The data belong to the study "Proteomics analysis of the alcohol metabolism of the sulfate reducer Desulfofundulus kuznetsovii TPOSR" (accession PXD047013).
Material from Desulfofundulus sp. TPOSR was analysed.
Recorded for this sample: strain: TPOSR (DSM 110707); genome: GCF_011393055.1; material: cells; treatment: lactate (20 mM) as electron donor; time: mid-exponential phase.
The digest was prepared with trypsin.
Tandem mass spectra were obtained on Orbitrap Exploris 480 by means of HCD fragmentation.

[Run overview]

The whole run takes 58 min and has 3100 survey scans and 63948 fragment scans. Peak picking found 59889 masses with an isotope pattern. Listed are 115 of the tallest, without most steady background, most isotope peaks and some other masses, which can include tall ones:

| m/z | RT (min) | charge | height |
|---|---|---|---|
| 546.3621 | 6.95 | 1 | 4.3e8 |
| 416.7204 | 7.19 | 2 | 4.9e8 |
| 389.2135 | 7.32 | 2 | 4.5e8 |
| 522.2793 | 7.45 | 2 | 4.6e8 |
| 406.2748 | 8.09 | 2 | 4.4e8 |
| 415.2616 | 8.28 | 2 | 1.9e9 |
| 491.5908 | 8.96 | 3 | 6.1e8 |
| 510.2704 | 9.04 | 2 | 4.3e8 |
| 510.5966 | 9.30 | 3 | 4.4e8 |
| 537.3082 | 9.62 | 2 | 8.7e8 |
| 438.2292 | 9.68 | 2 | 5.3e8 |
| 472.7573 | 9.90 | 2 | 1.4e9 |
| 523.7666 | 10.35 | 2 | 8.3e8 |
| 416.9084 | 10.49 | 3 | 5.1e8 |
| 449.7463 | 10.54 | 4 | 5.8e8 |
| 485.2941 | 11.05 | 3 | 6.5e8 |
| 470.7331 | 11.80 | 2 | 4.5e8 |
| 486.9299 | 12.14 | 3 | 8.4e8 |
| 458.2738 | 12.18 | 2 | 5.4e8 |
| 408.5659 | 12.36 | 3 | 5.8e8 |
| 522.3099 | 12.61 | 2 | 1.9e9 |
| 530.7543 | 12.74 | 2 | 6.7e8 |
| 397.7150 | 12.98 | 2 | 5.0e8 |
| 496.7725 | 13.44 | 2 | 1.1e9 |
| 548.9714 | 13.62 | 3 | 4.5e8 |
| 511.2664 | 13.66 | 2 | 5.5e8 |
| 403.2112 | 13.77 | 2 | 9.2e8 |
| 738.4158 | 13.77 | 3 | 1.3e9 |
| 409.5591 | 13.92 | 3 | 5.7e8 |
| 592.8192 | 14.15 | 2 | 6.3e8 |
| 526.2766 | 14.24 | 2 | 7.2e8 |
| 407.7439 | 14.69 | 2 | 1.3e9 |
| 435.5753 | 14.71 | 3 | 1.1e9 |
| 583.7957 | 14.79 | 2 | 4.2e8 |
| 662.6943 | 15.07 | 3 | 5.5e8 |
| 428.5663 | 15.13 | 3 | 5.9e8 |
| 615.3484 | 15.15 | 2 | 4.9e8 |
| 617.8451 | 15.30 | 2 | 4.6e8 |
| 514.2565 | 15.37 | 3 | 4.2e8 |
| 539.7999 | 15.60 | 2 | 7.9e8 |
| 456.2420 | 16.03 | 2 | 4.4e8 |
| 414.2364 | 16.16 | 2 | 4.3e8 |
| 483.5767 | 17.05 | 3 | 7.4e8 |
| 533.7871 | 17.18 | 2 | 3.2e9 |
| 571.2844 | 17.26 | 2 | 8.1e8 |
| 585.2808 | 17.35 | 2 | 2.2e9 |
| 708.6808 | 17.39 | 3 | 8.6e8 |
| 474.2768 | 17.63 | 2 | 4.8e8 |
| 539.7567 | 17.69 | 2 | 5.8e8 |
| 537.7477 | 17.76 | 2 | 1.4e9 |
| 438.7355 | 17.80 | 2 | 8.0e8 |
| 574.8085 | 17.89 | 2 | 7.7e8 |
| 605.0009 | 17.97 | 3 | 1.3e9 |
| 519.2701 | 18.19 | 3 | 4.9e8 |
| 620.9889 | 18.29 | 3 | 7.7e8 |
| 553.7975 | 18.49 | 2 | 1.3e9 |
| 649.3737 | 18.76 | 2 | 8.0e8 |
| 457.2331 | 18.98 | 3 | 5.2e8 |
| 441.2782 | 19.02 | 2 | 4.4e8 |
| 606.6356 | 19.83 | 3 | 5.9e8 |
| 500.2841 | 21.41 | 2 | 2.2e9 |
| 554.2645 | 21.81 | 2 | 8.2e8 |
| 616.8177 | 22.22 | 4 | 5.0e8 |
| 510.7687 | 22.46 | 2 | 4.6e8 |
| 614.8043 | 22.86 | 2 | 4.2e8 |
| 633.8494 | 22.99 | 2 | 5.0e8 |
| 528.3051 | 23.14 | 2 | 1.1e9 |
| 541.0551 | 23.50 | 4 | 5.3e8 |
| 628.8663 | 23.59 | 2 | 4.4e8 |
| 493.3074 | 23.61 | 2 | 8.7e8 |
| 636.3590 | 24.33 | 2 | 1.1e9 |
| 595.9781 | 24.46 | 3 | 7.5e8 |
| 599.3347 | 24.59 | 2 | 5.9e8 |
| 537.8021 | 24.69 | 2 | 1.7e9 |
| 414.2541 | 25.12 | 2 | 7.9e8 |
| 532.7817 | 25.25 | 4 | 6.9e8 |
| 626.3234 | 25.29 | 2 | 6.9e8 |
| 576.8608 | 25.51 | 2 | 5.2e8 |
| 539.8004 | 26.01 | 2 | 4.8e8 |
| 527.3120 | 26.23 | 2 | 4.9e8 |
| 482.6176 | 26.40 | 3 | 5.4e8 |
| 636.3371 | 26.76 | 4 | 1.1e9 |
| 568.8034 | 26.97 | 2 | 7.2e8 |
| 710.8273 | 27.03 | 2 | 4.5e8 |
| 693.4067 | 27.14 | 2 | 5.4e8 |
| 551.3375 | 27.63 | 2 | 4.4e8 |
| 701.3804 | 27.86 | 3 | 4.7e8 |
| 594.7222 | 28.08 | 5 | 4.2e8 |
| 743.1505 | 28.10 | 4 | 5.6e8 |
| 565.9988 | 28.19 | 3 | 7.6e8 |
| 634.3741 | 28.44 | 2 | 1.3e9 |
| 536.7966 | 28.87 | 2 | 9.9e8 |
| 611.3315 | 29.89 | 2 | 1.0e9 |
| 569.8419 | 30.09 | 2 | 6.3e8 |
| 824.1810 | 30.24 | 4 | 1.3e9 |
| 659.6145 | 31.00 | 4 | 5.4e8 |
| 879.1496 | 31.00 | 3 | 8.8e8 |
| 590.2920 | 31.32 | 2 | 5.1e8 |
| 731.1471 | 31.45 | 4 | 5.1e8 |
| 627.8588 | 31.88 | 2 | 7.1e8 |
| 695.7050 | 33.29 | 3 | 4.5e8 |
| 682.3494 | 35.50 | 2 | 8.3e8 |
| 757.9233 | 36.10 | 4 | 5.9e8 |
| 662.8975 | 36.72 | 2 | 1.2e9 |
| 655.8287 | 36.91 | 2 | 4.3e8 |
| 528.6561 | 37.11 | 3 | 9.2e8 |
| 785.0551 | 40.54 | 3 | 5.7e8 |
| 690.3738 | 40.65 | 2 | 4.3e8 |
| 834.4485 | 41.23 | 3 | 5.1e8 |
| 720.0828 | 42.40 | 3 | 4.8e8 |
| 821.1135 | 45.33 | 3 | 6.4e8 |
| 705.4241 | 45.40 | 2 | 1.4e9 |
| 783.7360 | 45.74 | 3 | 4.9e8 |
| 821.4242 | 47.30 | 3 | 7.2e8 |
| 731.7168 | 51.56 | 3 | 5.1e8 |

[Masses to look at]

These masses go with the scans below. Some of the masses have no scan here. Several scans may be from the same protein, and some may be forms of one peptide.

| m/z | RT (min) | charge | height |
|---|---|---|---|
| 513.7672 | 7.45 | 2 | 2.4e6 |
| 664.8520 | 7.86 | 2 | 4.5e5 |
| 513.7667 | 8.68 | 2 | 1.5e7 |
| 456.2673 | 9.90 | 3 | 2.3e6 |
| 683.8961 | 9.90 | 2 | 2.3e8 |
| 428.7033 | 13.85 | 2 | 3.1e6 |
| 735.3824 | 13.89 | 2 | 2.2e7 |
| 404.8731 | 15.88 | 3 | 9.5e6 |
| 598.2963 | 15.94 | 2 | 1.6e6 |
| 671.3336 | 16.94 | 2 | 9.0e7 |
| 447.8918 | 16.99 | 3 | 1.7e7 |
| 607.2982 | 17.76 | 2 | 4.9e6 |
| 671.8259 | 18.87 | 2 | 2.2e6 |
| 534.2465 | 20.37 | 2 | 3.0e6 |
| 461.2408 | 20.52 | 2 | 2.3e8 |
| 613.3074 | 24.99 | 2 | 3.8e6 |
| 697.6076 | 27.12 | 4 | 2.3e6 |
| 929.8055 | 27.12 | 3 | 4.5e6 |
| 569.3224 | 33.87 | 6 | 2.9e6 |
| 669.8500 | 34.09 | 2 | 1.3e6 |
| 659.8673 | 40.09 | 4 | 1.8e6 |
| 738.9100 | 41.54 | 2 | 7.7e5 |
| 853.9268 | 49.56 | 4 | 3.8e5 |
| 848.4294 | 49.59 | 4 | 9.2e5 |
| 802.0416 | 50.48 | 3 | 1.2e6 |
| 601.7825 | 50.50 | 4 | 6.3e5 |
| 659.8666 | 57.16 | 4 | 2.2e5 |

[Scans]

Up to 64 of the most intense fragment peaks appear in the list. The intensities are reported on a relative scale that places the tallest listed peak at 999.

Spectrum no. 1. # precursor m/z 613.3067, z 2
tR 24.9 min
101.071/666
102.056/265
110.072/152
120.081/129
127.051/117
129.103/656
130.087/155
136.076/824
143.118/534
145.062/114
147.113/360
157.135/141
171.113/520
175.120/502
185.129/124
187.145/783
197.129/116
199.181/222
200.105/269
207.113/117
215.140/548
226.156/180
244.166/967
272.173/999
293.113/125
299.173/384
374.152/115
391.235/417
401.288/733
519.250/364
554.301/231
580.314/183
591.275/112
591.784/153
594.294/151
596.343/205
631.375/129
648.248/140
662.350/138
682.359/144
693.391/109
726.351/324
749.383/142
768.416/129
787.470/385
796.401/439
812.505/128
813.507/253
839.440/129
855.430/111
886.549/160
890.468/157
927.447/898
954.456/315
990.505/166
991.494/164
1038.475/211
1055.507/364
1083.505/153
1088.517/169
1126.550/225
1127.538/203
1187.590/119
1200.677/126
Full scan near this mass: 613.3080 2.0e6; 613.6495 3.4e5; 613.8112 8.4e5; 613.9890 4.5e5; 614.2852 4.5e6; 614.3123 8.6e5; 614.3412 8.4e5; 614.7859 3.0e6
What each peak is: 147.11 is y1 +K; 244.17 is y2 +P; 391.24 is y3 +F; 554.30 is y4 +Y; 682.36 is y5 +Q; 796.40 is y6 +N; 927.45 is y7 +M; 1055.51 is y8 +Q; 1126.55 is y9 +A; 171.11 is b2 +VA; 299.17 is b3 +Q; 129.10 is y1-H2O; 130.09 is y1-NH3; 226.16 is y2-H2O; 1038.48 is y8-NH3; 143.12 is a2; 374.15 is internal-QMN; 101.07 is immonium Q; 120.08 is immonium F; 136.08 is immonium Y
Sequence: VAQMNQYFPK
Est. probability: 99%
Not ruled out: -
From: Quinone-modifying oxidoreductase subunit QmoA (SAMN02745219_03059, A0A1M6L541, Desulfofundulus thermosubterraneus)

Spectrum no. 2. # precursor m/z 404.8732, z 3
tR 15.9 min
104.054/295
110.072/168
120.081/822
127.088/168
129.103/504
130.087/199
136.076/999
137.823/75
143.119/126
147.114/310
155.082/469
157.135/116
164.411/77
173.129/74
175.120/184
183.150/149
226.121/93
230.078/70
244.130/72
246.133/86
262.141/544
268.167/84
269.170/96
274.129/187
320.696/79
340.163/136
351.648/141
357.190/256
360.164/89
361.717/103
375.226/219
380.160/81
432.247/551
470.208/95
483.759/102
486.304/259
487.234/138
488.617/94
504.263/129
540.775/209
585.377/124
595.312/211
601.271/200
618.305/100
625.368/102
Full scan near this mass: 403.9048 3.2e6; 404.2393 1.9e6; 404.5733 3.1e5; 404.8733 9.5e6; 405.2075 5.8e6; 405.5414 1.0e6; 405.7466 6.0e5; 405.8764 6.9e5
What each peak is: 147.11 is y1 +K; 262.14 is y2 +D; 375.23 is y3 +L; 432.25 is y4 +G; 595.31 is y5 +Y; 357.19 is b3 +KNN; 504.26 is b4 +F; 618.31 is b5 +N; 129.10 is y1-H2O; 130.09 is y1-NH3; 244.13 is y2-H2O; 226.12 is b2-NH3; 340.16 is b3-NH3; 487.23 is b4-NH3; 601.27 is b5-NH3; 120.08 is immonium F; 136.08 is immonium Y
Sequence: KNNFNYGLDK
Est. probability: 99%
Not ruled out: -
From: Quinone-modifying oxidoreductase subunit QmoA (SAMN02745219_03059, A0A1M6L541, Desulfofundulus thermosubterraneus)

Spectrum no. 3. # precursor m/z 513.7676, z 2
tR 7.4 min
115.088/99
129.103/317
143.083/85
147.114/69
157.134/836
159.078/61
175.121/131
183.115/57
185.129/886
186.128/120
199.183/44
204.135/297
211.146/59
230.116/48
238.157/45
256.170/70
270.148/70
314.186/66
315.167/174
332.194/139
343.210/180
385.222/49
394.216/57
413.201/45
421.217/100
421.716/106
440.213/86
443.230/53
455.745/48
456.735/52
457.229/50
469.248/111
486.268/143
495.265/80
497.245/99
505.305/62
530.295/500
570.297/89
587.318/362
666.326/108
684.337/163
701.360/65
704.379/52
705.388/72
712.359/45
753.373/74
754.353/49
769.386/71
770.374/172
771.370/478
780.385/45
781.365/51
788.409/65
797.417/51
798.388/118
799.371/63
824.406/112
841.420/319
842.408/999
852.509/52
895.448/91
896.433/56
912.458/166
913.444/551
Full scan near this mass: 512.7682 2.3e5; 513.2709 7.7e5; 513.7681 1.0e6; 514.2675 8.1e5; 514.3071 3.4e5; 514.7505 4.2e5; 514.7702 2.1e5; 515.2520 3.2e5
What each peak is: 147.11 is y1 +K; 204.14 is y2 +G; 332.19 is y3 +Q; 530.30 is y5 +PT; 587.32 is y6 +G; 684.34 is y7 +N(-nh3); 771.37 is y8 +S; 842.41 is y9 +A; 913.44 is y10 +A; 457.23 is y10^2; 185.13 is b2 +LA; 256.17 is b3 +A; 440.21 is b5 +SN(-nh3); 497.25 is b6 +G; 129.10 is y1-H2O; 314.19 is y3-H2O; 315.17 is y3-NH3; 570.30 is y6-NH3; 666.33 is y7-H2O; 753.37 is y8-H2O; 754.35 is y8-NH3; 824.41 is y9-H2O; 413.20 is y9-NH3^2; 895.45 is y10-H2O; 896.43 is y10-NH3; 238.16 is b3-H2O; 157.13 is a2; 115.09 is internal-AA-CO; 143.08 is internal-AA; 159.08 is internal-AS; 230.12 is internal-TQ
Sequence: LAASN(-nh3)GPTQGK
Est. probability: 75%
Not ruled out: -
From: Quinone-modifying oxidoreductase subunit QmoA (SAMN02745219_03059, A0A1M6L541, Desulfofundulus thermosubterraneus), if the peptide is right

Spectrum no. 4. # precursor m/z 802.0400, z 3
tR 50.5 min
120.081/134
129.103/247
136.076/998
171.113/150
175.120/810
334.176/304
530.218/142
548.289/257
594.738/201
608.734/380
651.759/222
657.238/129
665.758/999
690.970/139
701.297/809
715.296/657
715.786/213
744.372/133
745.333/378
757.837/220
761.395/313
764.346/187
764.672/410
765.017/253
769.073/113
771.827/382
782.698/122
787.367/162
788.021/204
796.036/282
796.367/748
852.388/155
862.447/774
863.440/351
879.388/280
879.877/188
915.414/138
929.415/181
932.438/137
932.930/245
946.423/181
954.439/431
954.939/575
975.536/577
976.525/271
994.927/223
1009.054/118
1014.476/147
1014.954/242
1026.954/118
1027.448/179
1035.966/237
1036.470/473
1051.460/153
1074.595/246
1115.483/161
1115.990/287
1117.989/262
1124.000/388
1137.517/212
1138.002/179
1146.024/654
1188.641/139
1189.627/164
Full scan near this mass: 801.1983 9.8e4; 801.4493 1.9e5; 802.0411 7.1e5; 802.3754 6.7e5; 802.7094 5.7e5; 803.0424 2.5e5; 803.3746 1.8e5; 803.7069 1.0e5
What each peak is: 175.12 is y1 +R; 548.29 is y4 +MLE; 761.40 is y6 +NV; 862.45 is y7 +T; 975.54 is y8 +I; 1074.60 is y9 +V; 1188.64 is y10 +N; 852.39 is y14^2; 954.44 is y16^2 +GF; 1035.97 is y17^2 +Y; 745.33 is y18^3 +Y; 1146.02 is y19^2 +G; 764.35 is y19^3; 171.11 is b2 +IG; 334.18 is b3 +Y; 744.37 is y6-NH3; 1026.95 is y17-H2O^2; 1027.45 is y17-NH3^2; 1137.52 is y19-NH3^2; 796.04 is precursor-H2O^3; 796.37 is precursor-NH3^3; 120.08 is immonium F; 136.08 is immonium Y; 954.94 is y16^2 iso1; 1036.47 is y17^2 iso1
Sequence: IGYYGFGQYENVITNVMLER and a calcium ion in place of two protons (+37.947 Da), position not fixed by the fragments
Est. probability: 90%
Not ruled out: -
From: Quinone-modifying oxidoreductase subunit QmoA (SAMN02745219_03059, A0A1M6L541, Desulfofundulus thermosubterraneus)

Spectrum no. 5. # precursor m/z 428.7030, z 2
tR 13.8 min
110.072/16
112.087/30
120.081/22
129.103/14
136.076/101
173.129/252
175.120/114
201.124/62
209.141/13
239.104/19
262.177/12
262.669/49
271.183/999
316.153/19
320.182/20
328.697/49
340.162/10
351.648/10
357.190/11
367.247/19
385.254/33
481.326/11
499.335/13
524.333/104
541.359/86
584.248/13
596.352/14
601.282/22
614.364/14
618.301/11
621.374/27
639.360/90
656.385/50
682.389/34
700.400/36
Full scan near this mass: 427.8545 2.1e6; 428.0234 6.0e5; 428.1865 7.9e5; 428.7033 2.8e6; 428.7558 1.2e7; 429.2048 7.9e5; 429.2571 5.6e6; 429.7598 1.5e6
What each peak is: -
Sequence: not identified

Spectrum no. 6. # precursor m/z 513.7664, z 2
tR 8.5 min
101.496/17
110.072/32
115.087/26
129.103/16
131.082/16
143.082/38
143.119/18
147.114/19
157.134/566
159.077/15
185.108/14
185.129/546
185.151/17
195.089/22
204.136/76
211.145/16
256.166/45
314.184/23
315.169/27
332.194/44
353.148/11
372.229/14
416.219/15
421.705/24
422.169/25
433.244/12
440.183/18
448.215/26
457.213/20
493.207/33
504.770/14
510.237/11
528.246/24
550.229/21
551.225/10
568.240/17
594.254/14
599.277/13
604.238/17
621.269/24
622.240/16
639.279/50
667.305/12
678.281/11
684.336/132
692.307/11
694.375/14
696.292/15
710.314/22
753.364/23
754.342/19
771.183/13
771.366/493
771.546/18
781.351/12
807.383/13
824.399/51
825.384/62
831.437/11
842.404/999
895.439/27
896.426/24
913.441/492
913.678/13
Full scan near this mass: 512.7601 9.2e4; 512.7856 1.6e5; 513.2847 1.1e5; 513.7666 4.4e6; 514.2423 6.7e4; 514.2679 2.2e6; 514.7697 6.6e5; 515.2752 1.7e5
What each peak is: 147.11 is y1 +K; 204.14 is y2 +G; 332.19 is y3 +Q; 433.24 is y4 +T; 684.34 is y7 +N(-nh3)GP; 771.37 is y8 +S; 842.40 is y9 +A; 421.71 is y9^2; 913.44 is y10 +A; 185.13 is b2 +LA; 256.17 is b3 +A; 129.10 is y1-H2O; 314.18 is y3-H2O; 315.17 is y3-NH3; 416.22 is y4-NH3; 667.31 is y7-NH3; 753.36 is y8-H2O; 754.34 is y8-NH3; 824.40 is y9-H2O; 825.38 is y9-NH3; 895.44 is y10-H2O; 448.22 is y10-H2O^2; 157.13 is a2; 115.09 is internal-AA-CO; 131.08 is internal-AS-CO; 143.08 is internal-AA; 159.08 is internal-AS; 353.15 is internal-N(-nh3)GPT
Sequence: LAASN(-nh3)GPTQGK
Est. probability: 70%
Not ruled out: -
From: Quinone-modifying oxidoreductase subunit QmoA (SAMN02745219_03059, A0A1M6L541, Desulfofundulus thermosubterraneus), if the peptide is right

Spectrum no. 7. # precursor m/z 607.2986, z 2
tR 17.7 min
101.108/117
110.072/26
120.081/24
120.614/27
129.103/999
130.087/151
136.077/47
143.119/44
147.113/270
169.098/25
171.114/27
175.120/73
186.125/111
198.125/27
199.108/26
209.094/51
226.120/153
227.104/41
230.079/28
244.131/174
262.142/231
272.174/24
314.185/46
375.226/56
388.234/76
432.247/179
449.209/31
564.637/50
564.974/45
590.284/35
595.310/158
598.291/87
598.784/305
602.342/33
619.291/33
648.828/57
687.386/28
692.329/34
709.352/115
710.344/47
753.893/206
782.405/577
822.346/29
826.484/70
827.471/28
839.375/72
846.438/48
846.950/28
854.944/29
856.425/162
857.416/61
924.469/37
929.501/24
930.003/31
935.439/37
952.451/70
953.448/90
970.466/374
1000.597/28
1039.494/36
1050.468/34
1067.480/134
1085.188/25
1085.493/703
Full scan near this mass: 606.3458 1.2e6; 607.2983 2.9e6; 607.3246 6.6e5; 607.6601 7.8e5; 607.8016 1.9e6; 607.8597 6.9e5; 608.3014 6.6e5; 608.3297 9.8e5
Against scan 2, this peptide measures about 0.98 Da heavier. Recurring here: that scan's y1, y2, y3, y4 and y5. Moved by the same mass: that scan's b5 to 619.29.
What each peak is: 147.11 is y1 +K; 262.14 is y2 +D; 375.23 is y3 +L; 432.25 is y4 +G; 595.31 is y5 +Y; 709.35 is y6 +N; 856.43 is y7 +F; 970.47 is y8 +N; 1085.49 is y9 +N(deam); 244.13 is b2 +KN(deam); 619.29 is b5 +NFN; 839.38 is b7 +YG; 952.45 is b8 +L; 1067.48 is b9 +D; 129.10 is y1-H2O; 130.09 is y1-NH3; 692.33 is y6-NH3; 953.45 is y8-NH3; 226.12 is b2-H2O; 227.10 is b2-NH3; 822.35 is b7-NH3; 935.44 is b8-NH3; 1050.47 is b9-NH3; 101.11 is a1; 1039.49 is a9; 598.29 is precursor-H2O^2; 598.78 is precursor-NH3^2; 143.12 is internal-GL-CO; 171.11 is internal-GL; 230.08 is internal-N(deam)N; 120.08 is immonium F; 136.08 is immonium Y
Sequence: KN(deam)NFNYGLDK
Est. probability: 99%
Not ruled out: -
From: Quinone-modifying oxidoreductase subunit QmoA (SAMN02745219_03059, A0A1M6L541, Desulfofundulus thermosubterraneus)

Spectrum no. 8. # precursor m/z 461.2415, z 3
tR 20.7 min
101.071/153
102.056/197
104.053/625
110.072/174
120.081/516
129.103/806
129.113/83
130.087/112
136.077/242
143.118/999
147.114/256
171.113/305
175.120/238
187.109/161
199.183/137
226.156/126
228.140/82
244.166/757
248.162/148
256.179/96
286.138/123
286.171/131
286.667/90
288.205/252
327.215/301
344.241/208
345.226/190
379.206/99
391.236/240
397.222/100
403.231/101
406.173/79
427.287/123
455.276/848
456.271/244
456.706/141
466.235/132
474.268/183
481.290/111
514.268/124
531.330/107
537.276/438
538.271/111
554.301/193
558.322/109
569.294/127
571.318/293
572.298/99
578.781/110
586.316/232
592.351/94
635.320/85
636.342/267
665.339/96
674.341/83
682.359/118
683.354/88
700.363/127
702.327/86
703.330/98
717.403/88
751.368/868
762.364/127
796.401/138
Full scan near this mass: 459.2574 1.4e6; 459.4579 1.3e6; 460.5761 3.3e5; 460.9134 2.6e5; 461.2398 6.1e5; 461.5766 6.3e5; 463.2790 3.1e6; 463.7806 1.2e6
Against scan 1, the neutral mass is about 156.10 Da heavier. Recurring here: that scan's y1, y2, y3, y4, y5 and y6. Shifted by that mass: that scan's b2 to 327.22 (b3 here), b3 to 455.28 (b4 here).
What each peak is: 147.11 is y1 +K; 244.17 is y2 +P; 391.24 is y3 +F; 554.30 is y4 +Y; 682.36 is y5 +Q; 796.40 is y6 +N; 256.18 is b2 +RV; 327.22 is b3 +A; 455.28 is b4 +Q; 228.14 is b4^2; 586.32 is b5 +M; 700.36 is b6 +N; 129.10 is y1-H2O; 130.09 is y1-NH3; 226.16 is y2-H2O; 537.28 is y4-NH3; 665.34 is y5-NH3; 569.29 is b5-NH3; 129.11 is a1; 558.32 is a5; 406.17 is internal-NQY; 101.07 is immonium Q; 104.05 is immonium M; 120.08 is immonium F; 136.08 is immonium Y
Sequence: RVAQMNQYFPK
Est. probability: 99%
Not ruled out: -
From: Quinone-modifying oxidoreductase subunit QmoA (SAMN02745219_03059, A0A1M6L541, Desulfofundulus thermosubterraneus)

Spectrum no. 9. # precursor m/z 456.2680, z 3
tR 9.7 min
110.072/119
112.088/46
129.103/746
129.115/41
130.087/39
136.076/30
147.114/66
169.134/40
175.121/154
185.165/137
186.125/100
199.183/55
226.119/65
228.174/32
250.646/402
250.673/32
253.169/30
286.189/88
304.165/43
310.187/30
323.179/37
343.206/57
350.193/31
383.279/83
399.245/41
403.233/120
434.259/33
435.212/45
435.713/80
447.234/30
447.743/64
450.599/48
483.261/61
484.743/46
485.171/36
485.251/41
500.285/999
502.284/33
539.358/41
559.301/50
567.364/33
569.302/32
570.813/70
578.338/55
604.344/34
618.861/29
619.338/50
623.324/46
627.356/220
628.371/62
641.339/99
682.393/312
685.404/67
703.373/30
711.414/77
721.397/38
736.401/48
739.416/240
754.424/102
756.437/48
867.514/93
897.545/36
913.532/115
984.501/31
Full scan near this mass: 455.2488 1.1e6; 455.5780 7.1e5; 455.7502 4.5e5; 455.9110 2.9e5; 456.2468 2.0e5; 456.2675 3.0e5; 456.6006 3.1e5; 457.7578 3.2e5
What each peak is: 175.12 is y1 +R; 304.17 is y2 +E; 403.23 is y3 +V; 500.29 is y4 +P; 250.65 is y4^2; 685.40 is y6 +GK; 343.21 is y6^2; 570.81 is y10^2; 627.36 is y11^2 +L; 383.28 is b3 +ILR; 567.36 is b5 +PS; 682.39 is b6 +D; 739.42 is b7 +G; 867.51 is b8 +K; 434.26 is b8^2; 483.26 is y4-NH3; 721.40 is b7-H2O; 199.18 is a2; 186.13 is internal-GK; 112.09 is immonium R-NH3; 129.12 is immonium R
Sequence: ILRPSDGKPVER
Est. probability: 99%
Not ruled out: -
From: Quinone-modifying oxidoreductase subunit QmoA (SAMN02745219_03059, A0A1M6L541, Desulfofundulus thermosubterraneus)

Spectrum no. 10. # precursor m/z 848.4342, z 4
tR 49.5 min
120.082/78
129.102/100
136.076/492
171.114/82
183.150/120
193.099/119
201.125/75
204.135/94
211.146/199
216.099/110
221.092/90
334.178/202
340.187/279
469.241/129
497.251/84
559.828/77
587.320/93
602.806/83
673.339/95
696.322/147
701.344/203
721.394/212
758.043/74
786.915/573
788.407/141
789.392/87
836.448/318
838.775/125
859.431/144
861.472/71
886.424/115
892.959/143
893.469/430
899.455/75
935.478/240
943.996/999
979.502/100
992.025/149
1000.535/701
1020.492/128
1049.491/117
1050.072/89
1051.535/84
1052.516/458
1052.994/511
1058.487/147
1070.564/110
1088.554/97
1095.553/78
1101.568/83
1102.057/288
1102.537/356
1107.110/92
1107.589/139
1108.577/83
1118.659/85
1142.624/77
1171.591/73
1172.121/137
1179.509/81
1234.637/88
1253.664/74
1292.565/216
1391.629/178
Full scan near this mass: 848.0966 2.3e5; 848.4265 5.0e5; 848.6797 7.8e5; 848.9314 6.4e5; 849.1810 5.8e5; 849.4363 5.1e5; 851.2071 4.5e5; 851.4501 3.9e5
What each peak is: 204.14 is y2 +GK; 587.32 is y6; 859.43 is y9 +ASN; 721.39 is y14^2; 786.92 is y15^2 +M; 836.45 is y16^2 +V; 893.47 is y17^2 +N; 944.00 is y18^2 +T; 1000.54 is y19^2 +I; 1050.07 is y20^2 +V; 1107.11 is y21^2 +N; 171.11 is b2 +IG; 334.18 is b3 +Y; 886.42 is b8; 1049.49 is b9 +Y; 1292.57 is b11 +EN; 1391.63 is b12 +V; 129.10 is y1-H2O; 935.48 is y18-NH3^2; 992.03 is y19-NH3^2; 193.10 is internal-GY-CO; 216.10 is internal-TN; 221.09 is internal-GY; 120.08 is immonium F; 136.08 is immonium Y
Sequence: IGYYGFGQYENVITNVMLERLAASNGPTQGK
Est. probability: 90%
Not ruled out: -
From: Quinone-modifying oxidoreductase subunit QmoA (SAMN02745219_03059, A0A1M6L541, Desulfofundulus thermosubterraneus)

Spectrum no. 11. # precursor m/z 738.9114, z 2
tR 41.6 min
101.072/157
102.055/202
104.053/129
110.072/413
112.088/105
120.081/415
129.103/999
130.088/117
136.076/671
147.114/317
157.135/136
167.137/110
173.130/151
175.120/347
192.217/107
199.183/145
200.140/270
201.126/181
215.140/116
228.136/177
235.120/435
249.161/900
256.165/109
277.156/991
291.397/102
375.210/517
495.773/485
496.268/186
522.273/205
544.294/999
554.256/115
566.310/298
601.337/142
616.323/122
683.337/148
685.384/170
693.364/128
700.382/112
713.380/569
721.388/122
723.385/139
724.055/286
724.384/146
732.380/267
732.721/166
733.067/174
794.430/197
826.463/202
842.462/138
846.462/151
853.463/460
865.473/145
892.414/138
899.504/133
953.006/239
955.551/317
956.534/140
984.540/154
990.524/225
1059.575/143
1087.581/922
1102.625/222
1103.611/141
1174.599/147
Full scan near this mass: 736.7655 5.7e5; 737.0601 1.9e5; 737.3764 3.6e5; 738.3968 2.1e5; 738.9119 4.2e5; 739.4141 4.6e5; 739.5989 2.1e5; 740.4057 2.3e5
What each peak is: 147.11 is y1 +K; 375.21 is y3 +PM; 522.27 is y4 +F; 853.46 is y7 +LFA; 990.52 is y8 +H; 495.77 is y8^2; 1087.58 is y9 +P; 544.29 is y9^2; 277.16 is b2 +IY; 955.55 is b8; 1102.63 is b9 +F; 129.10 is y1-H2O; 130.09 is y1-NH3; 249.16 is a2; 235.12 is internal-PH; 566.31 is internal-PHLFA; 713.38 is internal-PHLFAF; 104.05 is immonium M; 110.07 is immonium H; 120.08 is immonium F; 136.08 is immonium Y
Sequence: IYLPHLFAFPMK
Est. probability: 99%
Not ruled out: -
From: Quinone-modifying oxidoreductase subunit QmoA (SAMN02745219_03059, A0A1M6L541, Desulfofundulus thermosubterraneus)

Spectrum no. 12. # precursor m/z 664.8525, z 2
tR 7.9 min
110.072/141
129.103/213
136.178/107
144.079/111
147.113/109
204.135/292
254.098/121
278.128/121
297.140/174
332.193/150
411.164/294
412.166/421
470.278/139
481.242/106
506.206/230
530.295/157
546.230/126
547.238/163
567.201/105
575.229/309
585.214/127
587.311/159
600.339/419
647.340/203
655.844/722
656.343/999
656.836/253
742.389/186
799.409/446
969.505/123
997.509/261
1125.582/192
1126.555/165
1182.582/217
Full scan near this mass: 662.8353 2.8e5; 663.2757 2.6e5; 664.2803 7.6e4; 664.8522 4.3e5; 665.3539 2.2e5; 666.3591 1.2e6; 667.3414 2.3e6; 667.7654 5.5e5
What each peak is: 147.11 is y1 +K; 204.14 is y2 +G; 332.19 is y3 +Q; 530.30 is y5 +PT; 587.31 is y6 +G; 600.34 is y12^2; 470.28 is b4; 742.39 is b7 +ASN; 799.41 is b8 +G; 997.51 is b10 +PT; 1125.58 is b11 +Q; 1182.58 is b12 +G; 129.10 is y1-H2O; 655.84 is precursor-H2O^2; 656.34 is precursor-NH3^2
Sequence: ERLAASNGPTQGK
Est. probability: 99%
Not ruled out: -
From: Quinone-modifying oxidoreductase subunit QmoA (SAMN02745219_03059, A0A1M6L541, Desulfofundulus thermosubterraneus)

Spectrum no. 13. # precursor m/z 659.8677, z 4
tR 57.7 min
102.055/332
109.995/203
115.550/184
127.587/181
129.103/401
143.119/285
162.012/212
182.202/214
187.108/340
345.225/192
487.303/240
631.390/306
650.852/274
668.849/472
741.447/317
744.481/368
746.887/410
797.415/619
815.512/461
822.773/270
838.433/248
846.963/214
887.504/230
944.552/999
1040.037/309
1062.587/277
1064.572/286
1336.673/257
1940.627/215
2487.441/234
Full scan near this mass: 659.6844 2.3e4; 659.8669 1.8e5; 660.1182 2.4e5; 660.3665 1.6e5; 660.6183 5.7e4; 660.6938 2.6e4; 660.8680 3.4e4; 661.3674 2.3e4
What each peak is: 1064.57 is y9; 1336.67 is y12 +SGQ; 668.85 is y12^2; 746.89 is y14^2 +GV; 797.42 is y15^2 +T; 631.39 is b5; 744.48 is b6 +L; 815.51 is b7 +A; 944.55 is b8 +E; 129.10 is y1-H2O; 838.43 is y16-NH3^2; 187.11 is internal-VS; 102.06 is immonium E
Sequence: IRFLTLAEVTGVSGQEGD(me)FEVKVK
Est. probability: 20%
Not ruled out: IRFLTLAEVTGVSGQE(me)GDFEVKVK (confidence 5%); IRFLTLAEVTGVSGQEGDFE(me)VKVK (confidence 5%); IRFLTLAEVTGVSGQEGDFEVK(me)VK (confidence 5%)
From: Quinone-modifying oxidoreductase subunit QmoA (SAMN02745219_03059, A0A1M6L541, Desulfofundulus thermosubterraneus), if the peptide is right

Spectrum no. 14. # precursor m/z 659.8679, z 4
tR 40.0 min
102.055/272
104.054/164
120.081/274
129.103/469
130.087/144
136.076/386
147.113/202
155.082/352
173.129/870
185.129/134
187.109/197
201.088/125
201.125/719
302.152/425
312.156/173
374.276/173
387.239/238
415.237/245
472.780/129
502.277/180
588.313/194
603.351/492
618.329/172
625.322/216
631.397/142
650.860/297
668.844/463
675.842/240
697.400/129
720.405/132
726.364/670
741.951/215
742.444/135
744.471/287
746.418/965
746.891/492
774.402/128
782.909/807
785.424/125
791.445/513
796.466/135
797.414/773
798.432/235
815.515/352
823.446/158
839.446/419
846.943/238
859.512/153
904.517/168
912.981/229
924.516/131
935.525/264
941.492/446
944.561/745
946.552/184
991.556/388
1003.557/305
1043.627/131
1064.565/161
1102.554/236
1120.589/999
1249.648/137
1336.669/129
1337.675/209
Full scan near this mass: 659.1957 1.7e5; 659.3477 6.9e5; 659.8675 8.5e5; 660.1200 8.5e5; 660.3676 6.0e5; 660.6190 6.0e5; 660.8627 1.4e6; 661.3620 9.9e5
What each peak is: 147.11 is y1 +K; 374.28 is y3 +KV; 935.53 is y8; 1064.57 is y9 +E; 1249.65 is y11 +GQ; 625.32 is y11^2; 1336.67 is y12 +S; 668.84 is y12^2; 746.89 is y14^2 +GV; 797.41 is y15^2 +T; 846.94 is y16^2 +V; 631.40 is b5; 744.47 is b6 +L; 815.52 is b7 +A; 944.56 is b8 +E; 472.78 is b8^2; 1043.63 is b9 +V; 129.10 is y1-H2O; 130.09 is y1-NH3; 102.06 is immonium E; 120.08 is immonium F; 1337.68 is y12 iso1
Sequence: IRFLTLAEVTGVSGQEGD(me)FEVKVK
Est. probability: 60%
Not ruled out: IRFLTLAEVTGVSGQEGDFE(me)VKVK (confidence 25%)
From: Quinone-modifying oxidoreductase subunit QmoA (SAMN02745219_03059, A0A1M6L541, Desulfofundulus thermosubterraneus)

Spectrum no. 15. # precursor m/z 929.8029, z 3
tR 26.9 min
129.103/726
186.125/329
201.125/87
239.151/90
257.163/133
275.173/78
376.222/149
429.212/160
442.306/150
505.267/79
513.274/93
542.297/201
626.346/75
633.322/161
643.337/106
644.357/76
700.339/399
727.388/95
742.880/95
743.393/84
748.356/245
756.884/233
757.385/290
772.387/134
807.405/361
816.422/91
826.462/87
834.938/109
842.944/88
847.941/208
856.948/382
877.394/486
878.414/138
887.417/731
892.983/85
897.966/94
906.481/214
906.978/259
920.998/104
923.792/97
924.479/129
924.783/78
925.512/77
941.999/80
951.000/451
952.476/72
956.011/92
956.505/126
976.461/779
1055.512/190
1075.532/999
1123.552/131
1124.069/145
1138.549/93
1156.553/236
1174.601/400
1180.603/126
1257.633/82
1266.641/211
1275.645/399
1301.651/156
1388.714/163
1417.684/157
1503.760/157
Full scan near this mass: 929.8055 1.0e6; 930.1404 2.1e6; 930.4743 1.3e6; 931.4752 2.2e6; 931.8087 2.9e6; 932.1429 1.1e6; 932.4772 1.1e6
What each peak is: 275.17 is y2 +QK; 376.22 is y3 +T; 505.27 is y4 +E; 633.32 is y5 +Q; 748.36 is y6 +D; 877.39 is y7 +E; 976.46 is y8 +V; 1075.53 is y9 +V; 1174.60 is y10 +V; 1275.65 is y11 +T; 1388.71 is y12 +L; 1503.76 is y13 +D; 816.42 is y14^2 +K; 951.00 is y17^2 +PAT; 1123.55 is y20^2 +TED; 1301.65 is y24^2; 186.13 is b2 +GK; 257.16 is b3 +A; 429.21 is b5 +GD; 542.30 is b6 +I; 643.34 is b7 +T; 772.39 is b8 +E; 887.42 is b9 +D; 1055.51 is b11 +PA; 1156.55 is b12 +T; 700.34 is b14^2 +KD; 756.88 is b15^2 +L; 807.41 is b16^2 +T; 856.95 is b17^2 +V; 906.48 is b18^2 +V; 956.01 is b19^2 +V; 129.10 is y1-H2O; 1257.63 is y11-H2O; 942.00 is y17-H2O^2; 239.15 is b3-H2O; 1138.55 is b12-H2O; 1266.64 is b13-H2O; 847.94 is b17-H2O^2; 897.97 is b18-NH3^2; 923.79 is precursor-H2O^3; 201.13 is internal-TV; 757.39 is b15^2 iso1; 906.98 is b18^2 iso1; 956.51 is b19^2 iso1
Sequence: GKAGDITEDPATKDLTVVVEDQETQK
Est. probability: 99%
Not ruled out: -
From: Quinone-modifying oxidoreductase subunit QmoA (SAMN02745219_03059, A0A1M6L541, Desulfofundulus thermosubterraneus)

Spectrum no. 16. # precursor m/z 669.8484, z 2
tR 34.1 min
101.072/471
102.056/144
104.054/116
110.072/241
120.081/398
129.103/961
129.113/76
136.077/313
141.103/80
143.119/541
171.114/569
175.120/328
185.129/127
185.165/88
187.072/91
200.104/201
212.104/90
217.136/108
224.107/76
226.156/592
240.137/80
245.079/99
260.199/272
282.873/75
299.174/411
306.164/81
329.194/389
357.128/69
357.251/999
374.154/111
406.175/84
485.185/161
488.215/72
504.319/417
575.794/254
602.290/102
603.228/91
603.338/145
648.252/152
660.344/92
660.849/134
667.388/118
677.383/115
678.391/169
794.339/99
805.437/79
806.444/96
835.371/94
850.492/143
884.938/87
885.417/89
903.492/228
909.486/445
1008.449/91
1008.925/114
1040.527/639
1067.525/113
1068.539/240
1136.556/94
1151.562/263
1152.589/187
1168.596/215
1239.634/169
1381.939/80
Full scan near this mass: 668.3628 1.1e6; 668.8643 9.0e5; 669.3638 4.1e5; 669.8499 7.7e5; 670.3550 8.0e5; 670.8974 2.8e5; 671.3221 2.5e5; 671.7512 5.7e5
Relative to scan 1, this peptide measures about 113.08 Da heavier. Recurring here: that scan's b2 and b3. Shifted by that mass: that scan's y1 to 260.20 (y2 here), y2 to 357.25 (y3 here), y3 to 504.32 (y4 here), y4 to 667.39 (y5 here), y6 to 909.49 (y7 here).
What each peak is: 260.20 is y2 +KL; 357.25 is y3 +P; 504.32 is y4 +F; 667.39 is y5 +Y; 909.49 is y7 +NQ; 1040.53 is y8 +M; 1168.60 is y9 +Q; 1239.63 is y10 +A; 171.11 is b2 +VA; 299.17 is b3 +Q; 835.37 is b7; 1151.56 is y9-NH3; 143.12 is a2; 660.85 is precursor-H2O^2; 200.10 is internal-AQ; 226.16 is internal-PK; 374.15 is internal-QMN; 406.18 is internal-NQY; 101.07 is immonium Q; 104.05 is immonium M; 120.08 is immonium F; 136.08 is immonium Y
Sequence: VAQMNQYFPKL
Est. probability: 99%
Not ruled out: -
From: Quinone-modifying oxidoreductase subunit QmoA (SAMN02745219_03059, A0A1M6L541, Desulfofundulus thermosubterraneus)

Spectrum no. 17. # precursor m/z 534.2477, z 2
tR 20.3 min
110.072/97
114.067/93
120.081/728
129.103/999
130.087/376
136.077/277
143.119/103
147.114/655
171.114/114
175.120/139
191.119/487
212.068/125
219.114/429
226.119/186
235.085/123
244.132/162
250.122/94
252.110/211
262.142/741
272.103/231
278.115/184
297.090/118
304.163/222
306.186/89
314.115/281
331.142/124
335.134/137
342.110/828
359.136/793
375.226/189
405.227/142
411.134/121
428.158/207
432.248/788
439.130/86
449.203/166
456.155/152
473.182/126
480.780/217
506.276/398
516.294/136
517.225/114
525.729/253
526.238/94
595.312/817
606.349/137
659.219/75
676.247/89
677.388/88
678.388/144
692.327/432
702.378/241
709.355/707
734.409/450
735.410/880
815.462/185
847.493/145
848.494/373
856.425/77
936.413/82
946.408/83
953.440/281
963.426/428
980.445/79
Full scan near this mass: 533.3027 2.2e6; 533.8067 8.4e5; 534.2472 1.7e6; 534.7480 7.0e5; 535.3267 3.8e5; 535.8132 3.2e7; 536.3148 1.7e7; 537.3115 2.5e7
Compared with scan 2, the neutral mass is about 145.12 Da lighter. The peaks in common include that scan's y1, y2, y3, y4 and y5. Moved by the same mass: scan 2's b3 to 212.07 (b2 here), b4 to 359.14 (b3 here), b5 to 473.18 (b4 here).
What each peak is: 147.11 is y1 +K; 262.14 is y2 +D; 375.23 is y3 +L; 432.25 is y4 +G; 595.31 is y5 +Y; 709.36 is y6 +N; 856.43 is y7 +F; 953.44 is y8 +N(-nh3); 212.07 is b2 +NN(-nh3); 359.14 is b3 +F; 473.18 is b4 +N; 129.10 is y1-H2O; 130.09 is y1-NH3; 244.13 is y2-H2O; 692.33 is y6-NH3; 936.41 is y8-NH3; 342.11 is b3-NH3; 456.16 is b4-NH3; 331.14 is a3; 525.73 is precursor-NH3^2; 143.12 is internal-GL-CO; 171.11 is internal-GL; 250.12 is internal-NY-CO; 278.12 is internal-NY; 335.13 is internal-NYG; 449.20 is internal-YGLD; 120.08 is immonium F; 136.08 is immonium Y
Sequence: NN(-nh3)FNYGLDK
Est. probability: 55%
Not ruled out: N(-nh3)NFNYGLDK (confidence 15%)
From: Quinone-modifying oxidoreductase subunit QmoA (SAMN02745219_03059, A0A1M6L541, Desulfofundulus thermosubterraneus), if the peptide is right

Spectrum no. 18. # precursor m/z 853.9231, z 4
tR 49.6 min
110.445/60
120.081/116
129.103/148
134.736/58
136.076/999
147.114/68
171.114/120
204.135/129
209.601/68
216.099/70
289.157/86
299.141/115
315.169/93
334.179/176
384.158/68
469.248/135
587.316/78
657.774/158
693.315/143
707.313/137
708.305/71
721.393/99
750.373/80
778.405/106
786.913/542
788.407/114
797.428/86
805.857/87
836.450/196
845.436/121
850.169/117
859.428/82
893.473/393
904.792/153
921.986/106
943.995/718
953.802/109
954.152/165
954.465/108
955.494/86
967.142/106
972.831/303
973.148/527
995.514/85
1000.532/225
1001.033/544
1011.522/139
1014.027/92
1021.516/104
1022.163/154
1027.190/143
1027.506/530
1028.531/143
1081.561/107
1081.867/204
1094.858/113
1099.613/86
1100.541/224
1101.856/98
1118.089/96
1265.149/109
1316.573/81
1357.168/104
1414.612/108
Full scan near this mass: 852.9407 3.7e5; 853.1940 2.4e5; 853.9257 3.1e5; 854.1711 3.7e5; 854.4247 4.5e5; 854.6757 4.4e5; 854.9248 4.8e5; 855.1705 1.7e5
Compared with scan 10, this peptide measures about 21.96 Da heavier. The peaks in common include scan 10's y6, y9, y14^2, y15^2, y16^2, y17^2, y18^2 and y19^2.
What each peak is: 147.11 is y1 +K; 204.14 is y2 +G; 587.32 is y6; 859.43 is y9 +ASN; 721.39 is y14^2; 786.91 is y15^2 +M; 836.45 is y16^2 +V; 893.47 is y17^2 +N; 944.00 is y18^2 +T; 1000.53 is y19^2 +I; 904.79 is y25^3; 953.80 is y26^3 +F; 972.83 is y27^3 +G; 1100.54 is y30^3 +GYY; 171.11 is b2 +IG; 334.18 is b3 +Y; 129.10 is y1-H2O; 315.17 is y3-NH3; 778.41 is y15-NH3^2; 216.10 is internal-TN; 384.16 is internal-GYY; 120.08 is immonium F; 136.08 is immonium Y
Sequence: IGYYGFGQYENVITNVMLERLAASNGPTQGK plus a sodium ion in place of a proton (+21.982 Da), site not determined
Est. probability: 90%
Not ruled out: -
From: Quinone-modifying oxidoreductase subunit QmoA (SAMN02745219_03059, A0A1M6L541, Desulfofundulus thermosubterraneus)

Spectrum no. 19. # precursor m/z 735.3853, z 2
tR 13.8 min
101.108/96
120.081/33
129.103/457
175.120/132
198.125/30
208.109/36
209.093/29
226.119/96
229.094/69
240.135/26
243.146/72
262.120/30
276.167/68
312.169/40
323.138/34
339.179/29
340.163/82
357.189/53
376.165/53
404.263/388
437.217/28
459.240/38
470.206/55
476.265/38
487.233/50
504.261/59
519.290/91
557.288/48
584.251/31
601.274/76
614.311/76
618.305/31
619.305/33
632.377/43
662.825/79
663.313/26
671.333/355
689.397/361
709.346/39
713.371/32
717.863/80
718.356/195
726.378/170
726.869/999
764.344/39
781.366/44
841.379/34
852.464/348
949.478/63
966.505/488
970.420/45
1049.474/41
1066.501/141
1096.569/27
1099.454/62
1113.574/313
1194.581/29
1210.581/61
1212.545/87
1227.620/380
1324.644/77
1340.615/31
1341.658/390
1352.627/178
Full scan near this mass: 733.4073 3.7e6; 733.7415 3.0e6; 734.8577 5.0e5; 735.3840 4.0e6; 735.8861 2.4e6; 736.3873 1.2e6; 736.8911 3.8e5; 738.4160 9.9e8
Against scan 2, the neutral mass is about 257.16 Da heavier. Recurring here: that scan's b3, b4 and b5. Shifted by that mass: that scan's y1 to 404.26 (y3 here), y2 to 519.29 (y4 here), y3 to 632.38 (y5 here), y4 to 689.40 (y6 here), y5 to 852.46 (y7 here).
What each peak is: 175.12 is y1 +R; 276.17 is y2 +T; 404.26 is y3 +K; 519.29 is y4 +D; 632.38 is y5 +L; 689.40 is y6 +G; 852.46 is y7 +Y; 966.51 is y8 +N; 1113.57 is y9 +F; 557.29 is y9^2; 1227.62 is y10 +N; 614.31 is y10^2; 1341.66 is y11 +N; 671.33 is y11^2; 243.15 is b2 +KN; 357.19 is b3 +N; 504.26 is b4 +F; 618.31 is b5 +N; 781.37 is b6 +Y; 1066.50 is b9 +GLD; 949.48 is y8-NH3; 1210.58 is y10-NH3; 1324.64 is y11-NH3; 662.83 is y11-NH3^2; 226.12 is b2-NH3; 339.18 is b3-H2O; 340.16 is b3-NH3; 487.23 is b4-NH3; 601.27 is b5-NH3; 764.34 is b6-NH3; 1049.47 is b9-NH3; 101.11 is a1; 476.27 is a4; 726.38 is precursor-H2O^2; 726.87 is precursor-NH3^2; 229.09 is internal-NN; 262.12 is internal-NF; 376.17 is internal-NNF; 120.08 is immonium F
Sequence: KNNFNYGLDKTR
Est. probability: 99%
Not ruled out: -
From: Quinone-modifying oxidoreductase subunit QmoA (SAMN02745219_03059, A0A1M6L541, Desulfofundulus thermosubterraneus)

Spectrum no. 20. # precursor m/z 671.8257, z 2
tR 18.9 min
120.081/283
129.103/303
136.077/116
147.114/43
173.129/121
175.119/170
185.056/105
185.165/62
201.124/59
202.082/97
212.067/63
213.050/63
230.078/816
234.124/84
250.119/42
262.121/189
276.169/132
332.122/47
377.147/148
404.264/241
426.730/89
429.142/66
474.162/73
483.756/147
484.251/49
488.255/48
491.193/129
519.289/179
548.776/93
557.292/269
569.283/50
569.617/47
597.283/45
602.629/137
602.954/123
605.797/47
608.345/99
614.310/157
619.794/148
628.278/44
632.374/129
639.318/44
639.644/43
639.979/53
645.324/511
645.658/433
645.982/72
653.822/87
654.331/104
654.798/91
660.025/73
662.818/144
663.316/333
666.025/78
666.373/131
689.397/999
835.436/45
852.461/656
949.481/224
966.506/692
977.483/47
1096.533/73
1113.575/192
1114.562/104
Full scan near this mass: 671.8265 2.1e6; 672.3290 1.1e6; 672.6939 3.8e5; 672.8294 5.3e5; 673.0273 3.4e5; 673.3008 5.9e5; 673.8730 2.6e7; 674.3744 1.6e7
Against scan 19, this peptide measures about 127.12 Da lighter. Recurring here: scan 19's y4, y5, y6, y7, y8, y9, y9^2 and y10^2. Shifted by that mass: scan 19's b4 to 377.15 (b3 here), b5 to 491.19 (b4 here).
What each peak is: 175.12 is y1 +R; 276.17 is y2 +T; 404.26 is y3 +K; 519.29 is y4 +D; 632.37 is y5 +L; 689.40 is y6 +G; 852.46 is y7 +Y; 426.73 is y7^2; 966.51 is y8 +N; 483.76 is y8^2; 1113.58 is y9 +F; 557.29 is y9^2; 614.31 is y10^2 +N; 230.08 is b2 +N(deam)N; 377.15 is b3 +F; 491.19 is b4 +N; 835.44 is y7-NH3; 949.48 is y8-NH3; 548.78 is y9-NH3^2; 605.80 is y10-NH3^2; 212.07 is b2-H2O; 213.05 is b2-NH3; 474.16 is b4-NH3; 202.08 is a2; 662.82 is precursor-H2O^2; 663.32 is precursor-NH3^2; 234.12 is internal-NF-CO; 262.12 is internal-NF; 120.08 is immonium F; 136.08 is immonium Y
Sequence: N(deam)NFNYGLDKTR
Est. probability: 95%
Not ruled out: NN(deam)FNYGLDKTR (confidence 5%)
From: Quinone-modifying oxidoreductase subunit QmoA (SAMN02745219_03059, A0A1M6L541, Desulfofundulus thermosubterraneus)

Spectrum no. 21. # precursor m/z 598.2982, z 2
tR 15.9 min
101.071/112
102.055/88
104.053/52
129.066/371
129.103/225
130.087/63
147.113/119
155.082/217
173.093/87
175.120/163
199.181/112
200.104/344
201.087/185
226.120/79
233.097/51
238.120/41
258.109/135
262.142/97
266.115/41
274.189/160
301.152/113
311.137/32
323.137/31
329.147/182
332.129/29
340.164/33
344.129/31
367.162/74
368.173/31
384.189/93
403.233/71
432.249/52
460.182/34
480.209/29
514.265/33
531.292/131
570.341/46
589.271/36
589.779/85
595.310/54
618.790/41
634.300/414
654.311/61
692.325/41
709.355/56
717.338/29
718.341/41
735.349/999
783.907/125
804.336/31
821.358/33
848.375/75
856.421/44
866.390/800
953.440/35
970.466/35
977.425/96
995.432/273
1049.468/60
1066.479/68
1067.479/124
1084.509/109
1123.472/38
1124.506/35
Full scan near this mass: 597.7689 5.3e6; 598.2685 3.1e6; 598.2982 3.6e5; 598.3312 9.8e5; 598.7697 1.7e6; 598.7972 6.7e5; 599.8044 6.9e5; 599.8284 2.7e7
What each peak is: 147.11 is y1 +K; 262.14 is y2 +D; 432.25 is y4 +GL; 595.31 is y5 +Y; 709.36 is y6 +N; 856.42 is y7 +F; 970.47 is y8 +N; 1067.48 is y9 +N(-nh3); 226.12 is b2 +KN(-nh3); 340.16 is b3 +N; 821.36 is b7; 1049.47 is b9 +LD; 129.10 is y1-H2O; 130.09 is y1-NH3; 692.33 is y6-NH3; 953.44 is y8-NH3; 323.14 is b3-NH3; 804.34 is b7-NH3; 589.78 is precursor-NH3^2
Sequence: KN(-nh3)NFNYGLDK
Est. probability: 30%
Not ruled out: KNN(-nh3)FNYGLDK (confidence 10%)
From: Quinone-modifying oxidoreductase subunit QmoA (SAMN02745219_03059, A0A1M6L541, Desulfofundulus thermosubterraneus), if the peptide is right

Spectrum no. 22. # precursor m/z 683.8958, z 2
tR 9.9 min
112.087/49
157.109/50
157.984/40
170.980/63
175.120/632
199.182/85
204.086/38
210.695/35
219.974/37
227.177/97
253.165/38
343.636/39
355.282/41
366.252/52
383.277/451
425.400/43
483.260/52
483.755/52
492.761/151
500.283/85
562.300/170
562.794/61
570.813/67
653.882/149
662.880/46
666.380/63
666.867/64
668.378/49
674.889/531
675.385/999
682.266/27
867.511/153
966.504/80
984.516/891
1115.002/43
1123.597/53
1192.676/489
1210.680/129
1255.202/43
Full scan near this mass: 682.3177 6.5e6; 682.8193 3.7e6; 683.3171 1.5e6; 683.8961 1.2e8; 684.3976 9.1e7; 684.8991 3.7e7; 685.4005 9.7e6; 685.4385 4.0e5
The same neutral mass as scan 9, at another charge and at about the same time. Shared peaks include scan 9's b3, b8, y1, y4 and y10^2.
What each peak is: 175.12 is y1 +R; 500.28 is y4 +PVE; 984.52 is y9; 492.76 is y9^2; 570.81 is y10^2 +R; 227.18 is b2 +IL; 383.28 is b3 +R; 867.51 is b8; 1192.68 is b11 +PVE; 157.11 is y1-H2O; 483.26 is y4-NH3; 668.38 is y6-NH3; 966.50 is y9-H2O; 483.76 is y9-H2O^2; 1123.60 is y10-NH3; 562.30 is y10-NH3^2; 366.25 is b3-NH3; 199.18 is a2; 355.28 is a3; 674.89 is precursor-H2O^2; 675.39 is precursor-NH3^2; 112.09 is immonium R-NH3
Sequence: ILRPSDGKPVER
Est. probability: 90%
Not ruled out: -
From: Quinone-modifying oxidoreductase subunit QmoA (SAMN02745219_03059, A0A1M6L541, Desulfofundulus thermosubterraneus)

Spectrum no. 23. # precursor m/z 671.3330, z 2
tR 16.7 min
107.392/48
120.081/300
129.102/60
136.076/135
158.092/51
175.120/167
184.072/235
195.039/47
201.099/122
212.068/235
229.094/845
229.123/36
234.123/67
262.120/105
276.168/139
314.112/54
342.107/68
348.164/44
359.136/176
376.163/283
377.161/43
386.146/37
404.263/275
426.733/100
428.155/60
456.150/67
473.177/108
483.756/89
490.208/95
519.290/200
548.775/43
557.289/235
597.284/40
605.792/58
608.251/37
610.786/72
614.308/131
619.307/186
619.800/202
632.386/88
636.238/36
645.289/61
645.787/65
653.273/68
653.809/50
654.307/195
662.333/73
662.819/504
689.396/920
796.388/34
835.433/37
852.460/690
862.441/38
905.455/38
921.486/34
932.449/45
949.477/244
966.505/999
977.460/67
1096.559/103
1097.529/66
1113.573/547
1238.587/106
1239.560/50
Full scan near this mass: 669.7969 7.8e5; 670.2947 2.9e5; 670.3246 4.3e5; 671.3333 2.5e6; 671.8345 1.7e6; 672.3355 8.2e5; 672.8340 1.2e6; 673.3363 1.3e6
Compared with scan 20, this peptide measures about 0.99 Da lighter. Shared peaks include that scan's y6, y7, y7^2, y8, y8^2, y9, y9^2 and y10^2. Shifted by that mass: scan 20's b2 to 229.09, b3 to 376.16, b4 to 490.21.
What each peak is: 175.12 is y1 +R; 276.17 is y2 +T; 404.26 is y3 +K; 519.29 is y4 +D; 689.40 is y6 +GL; 852.46 is y7 +Y; 426.73 is y7^2; 966.51 is y8 +N; 483.76 is y8^2; 1113.57 is y9 +F; 557.29 is y9^2; 614.31 is y10^2 +N; 229.09 is b2 +NN; 376.16 is b3 +F; 490.21 is b4 +N; 653.27 is b5 +Y; 158.09 is y1-NH3; 835.43 is y7-NH3; 949.48 is y8-NH3; 548.78 is y9-NH3^2; 212.07 is b2-NH3; 359.14 is b3-NH3; 473.18 is b4-NH3; 636.24 is b5-NH3; 201.10 is a2; 348.16 is a3; 662.33 is precursor-H2O^2; 662.82 is precursor-NH3^2; 234.12 is internal-NF-CO; 262.12 is internal-NF; 120.08 is immonium F; 136.08 is immonium Y
Sequence: NNFNYGLDKTR
Est. probability: 99%
Not ruled out: -
From: Quinone-modifying oxidoreductase subunit QmoA (SAMN02745219_03059, A0A1M6L541, Desulfofundulus thermosubterraneus)

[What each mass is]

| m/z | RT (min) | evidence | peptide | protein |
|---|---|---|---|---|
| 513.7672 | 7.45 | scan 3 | LAASN(-nh3)GPTQGK (uncertain) | Quinone-modifying oxidoreductase subunit QmoA (A0A1M6L541), if the peptide is right |
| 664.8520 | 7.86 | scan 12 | ERLAASNGPTQGK | Quinone-modifying oxidoreductase subunit QmoA (A0A1M6L541) |
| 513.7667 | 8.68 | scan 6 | LAASN(-nh3)GPTQGK (uncertain) | Quinone-modifying oxidoreductase subunit QmoA (A0A1M6L541), if the peptide is right |
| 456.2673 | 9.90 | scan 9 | ILRPSDGKPVER | Quinone-modifying oxidoreductase subunit QmoA (A0A1M6L541) |
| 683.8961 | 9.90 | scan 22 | ILRPSDGKPVER | Quinone-modifying oxidoreductase subunit QmoA (A0A1M6L541) |
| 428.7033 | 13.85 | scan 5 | unknown | - |
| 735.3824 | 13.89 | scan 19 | KNNFNYGLDKTR | Quinone-modifying oxidoreductase subunit QmoA (A0A1M6L541) |
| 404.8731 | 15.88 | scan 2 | KNNFNYGLDK | Quinone-modifying oxidoreductase subunit QmoA (A0A1M6L541) |
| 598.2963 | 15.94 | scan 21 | KN(-nh3)NFNYGLDK (only a guess) | Quinone-modifying oxidoreductase subunit QmoA (A0A1M6L541), if the peptide is right |
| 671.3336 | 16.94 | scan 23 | NNFNYGLDKTR | Quinone-modifying oxidoreductase subunit QmoA (A0A1M6L541) |
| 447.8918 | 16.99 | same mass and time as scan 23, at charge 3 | NNFNYGLDKTR | Quinone-modifying oxidoreductase subunit QmoA (A0A1M6L541) |
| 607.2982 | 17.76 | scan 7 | KN(deam)NFNYGLDK | Quinone-modifying oxidoreductase subunit QmoA (A0A1M6L541) |
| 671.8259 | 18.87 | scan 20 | N(deam)NFNYGLDKTR (site uncertain) | Quinone-modifying oxidoreductase subunit QmoA (A0A1M6L541) |
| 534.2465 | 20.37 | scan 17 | NN(-nh3)FNYGLDK (uncertain) | Quinone-modifying oxidoreductase subunit QmoA (A0A1M6L541), if the peptide is right |
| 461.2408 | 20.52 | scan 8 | RVAQMNQYFPK | Quinone-modifying oxidoreductase subunit QmoA (A0A1M6L541) |
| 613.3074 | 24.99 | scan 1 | VAQMNQYFPK | Quinone-modifying oxidoreductase subunit QmoA (A0A1M6L541) |
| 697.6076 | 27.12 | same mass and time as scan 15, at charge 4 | GKAGDITEDPATKDLTVVVEDQETQK | Quinone-modifying oxidoreductase subunit QmoA (A0A1M6L541) |
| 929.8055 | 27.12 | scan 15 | GKAGDITEDPATKDLTVVVEDQETQK | Quinone-modifying oxidoreductase subunit QmoA (A0A1M6L541) |
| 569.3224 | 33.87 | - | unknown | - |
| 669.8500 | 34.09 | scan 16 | VAQMNQYFPKL | Quinone-modifying oxidoreductase subunit QmoA (A0A1M6L541) |
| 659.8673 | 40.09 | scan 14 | IRFLTLAEVTGVSGQEGD(me)FEVKVK (site uncertain) | Quinone-modifying oxidoreductase subunit QmoA (A0A1M6L541) |
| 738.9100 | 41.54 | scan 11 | IYLPHLFAFPMK | Quinone-modifying oxidoreductase subunit QmoA (A0A1M6L541) |
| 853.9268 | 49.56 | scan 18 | IGYYGFGQYENVITNVMLERLAASNGPTQGK with a sodium ion in place of a proton (+21.982 Da) (unlocalised) | Quinone-modifying oxidoreductase subunit QmoA (A0A1M6L541) |
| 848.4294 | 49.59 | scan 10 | IGYYGFGQYENVITNVMLERLAASNGPTQGK | Quinone-modifying oxidoreductase subunit QmoA (A0A1M6L541) |
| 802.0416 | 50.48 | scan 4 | IGYYGFGQYENVITNVMLER + a calcium ion in place of two protons (+37.947 Da) (site open) | Quinone-modifying oxidoreductase subunit QmoA (A0A1M6L541) |
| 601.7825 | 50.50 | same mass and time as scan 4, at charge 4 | IGYYGFGQYENVITNVMLER, carrying a calcium ion in place of two protons (+37.947 Da) at an undetermined site | Quinone-modifying oxidoreductase subunit QmoA (A0A1M6L541) |
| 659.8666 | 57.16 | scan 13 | IRFLTLAEVTGVSGQEGD(me)FEVKVK (only a guess) | Quinone-modifying oxidoreductase subunit QmoA (A0A1M6L541), if the peptide is right |

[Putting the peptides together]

- Scans 1, 2, 4, 7, 8, 9, 10, 11, 12, 14, 15, 16, 18, 19, 20, 22 and 23: 13 peptides of Quinone-modifying oxidoreductase subunit QmoA (SAMN02745219_03059, A0A1M6L541, Desulfofundulus thermosubterraneus). These scans cover residues 41-52, 72-95, 120-131, 133-144, 197-239 and 312-337 of its 413 residues. Scans 3, 6, 13, 17 and 21 may belong here too.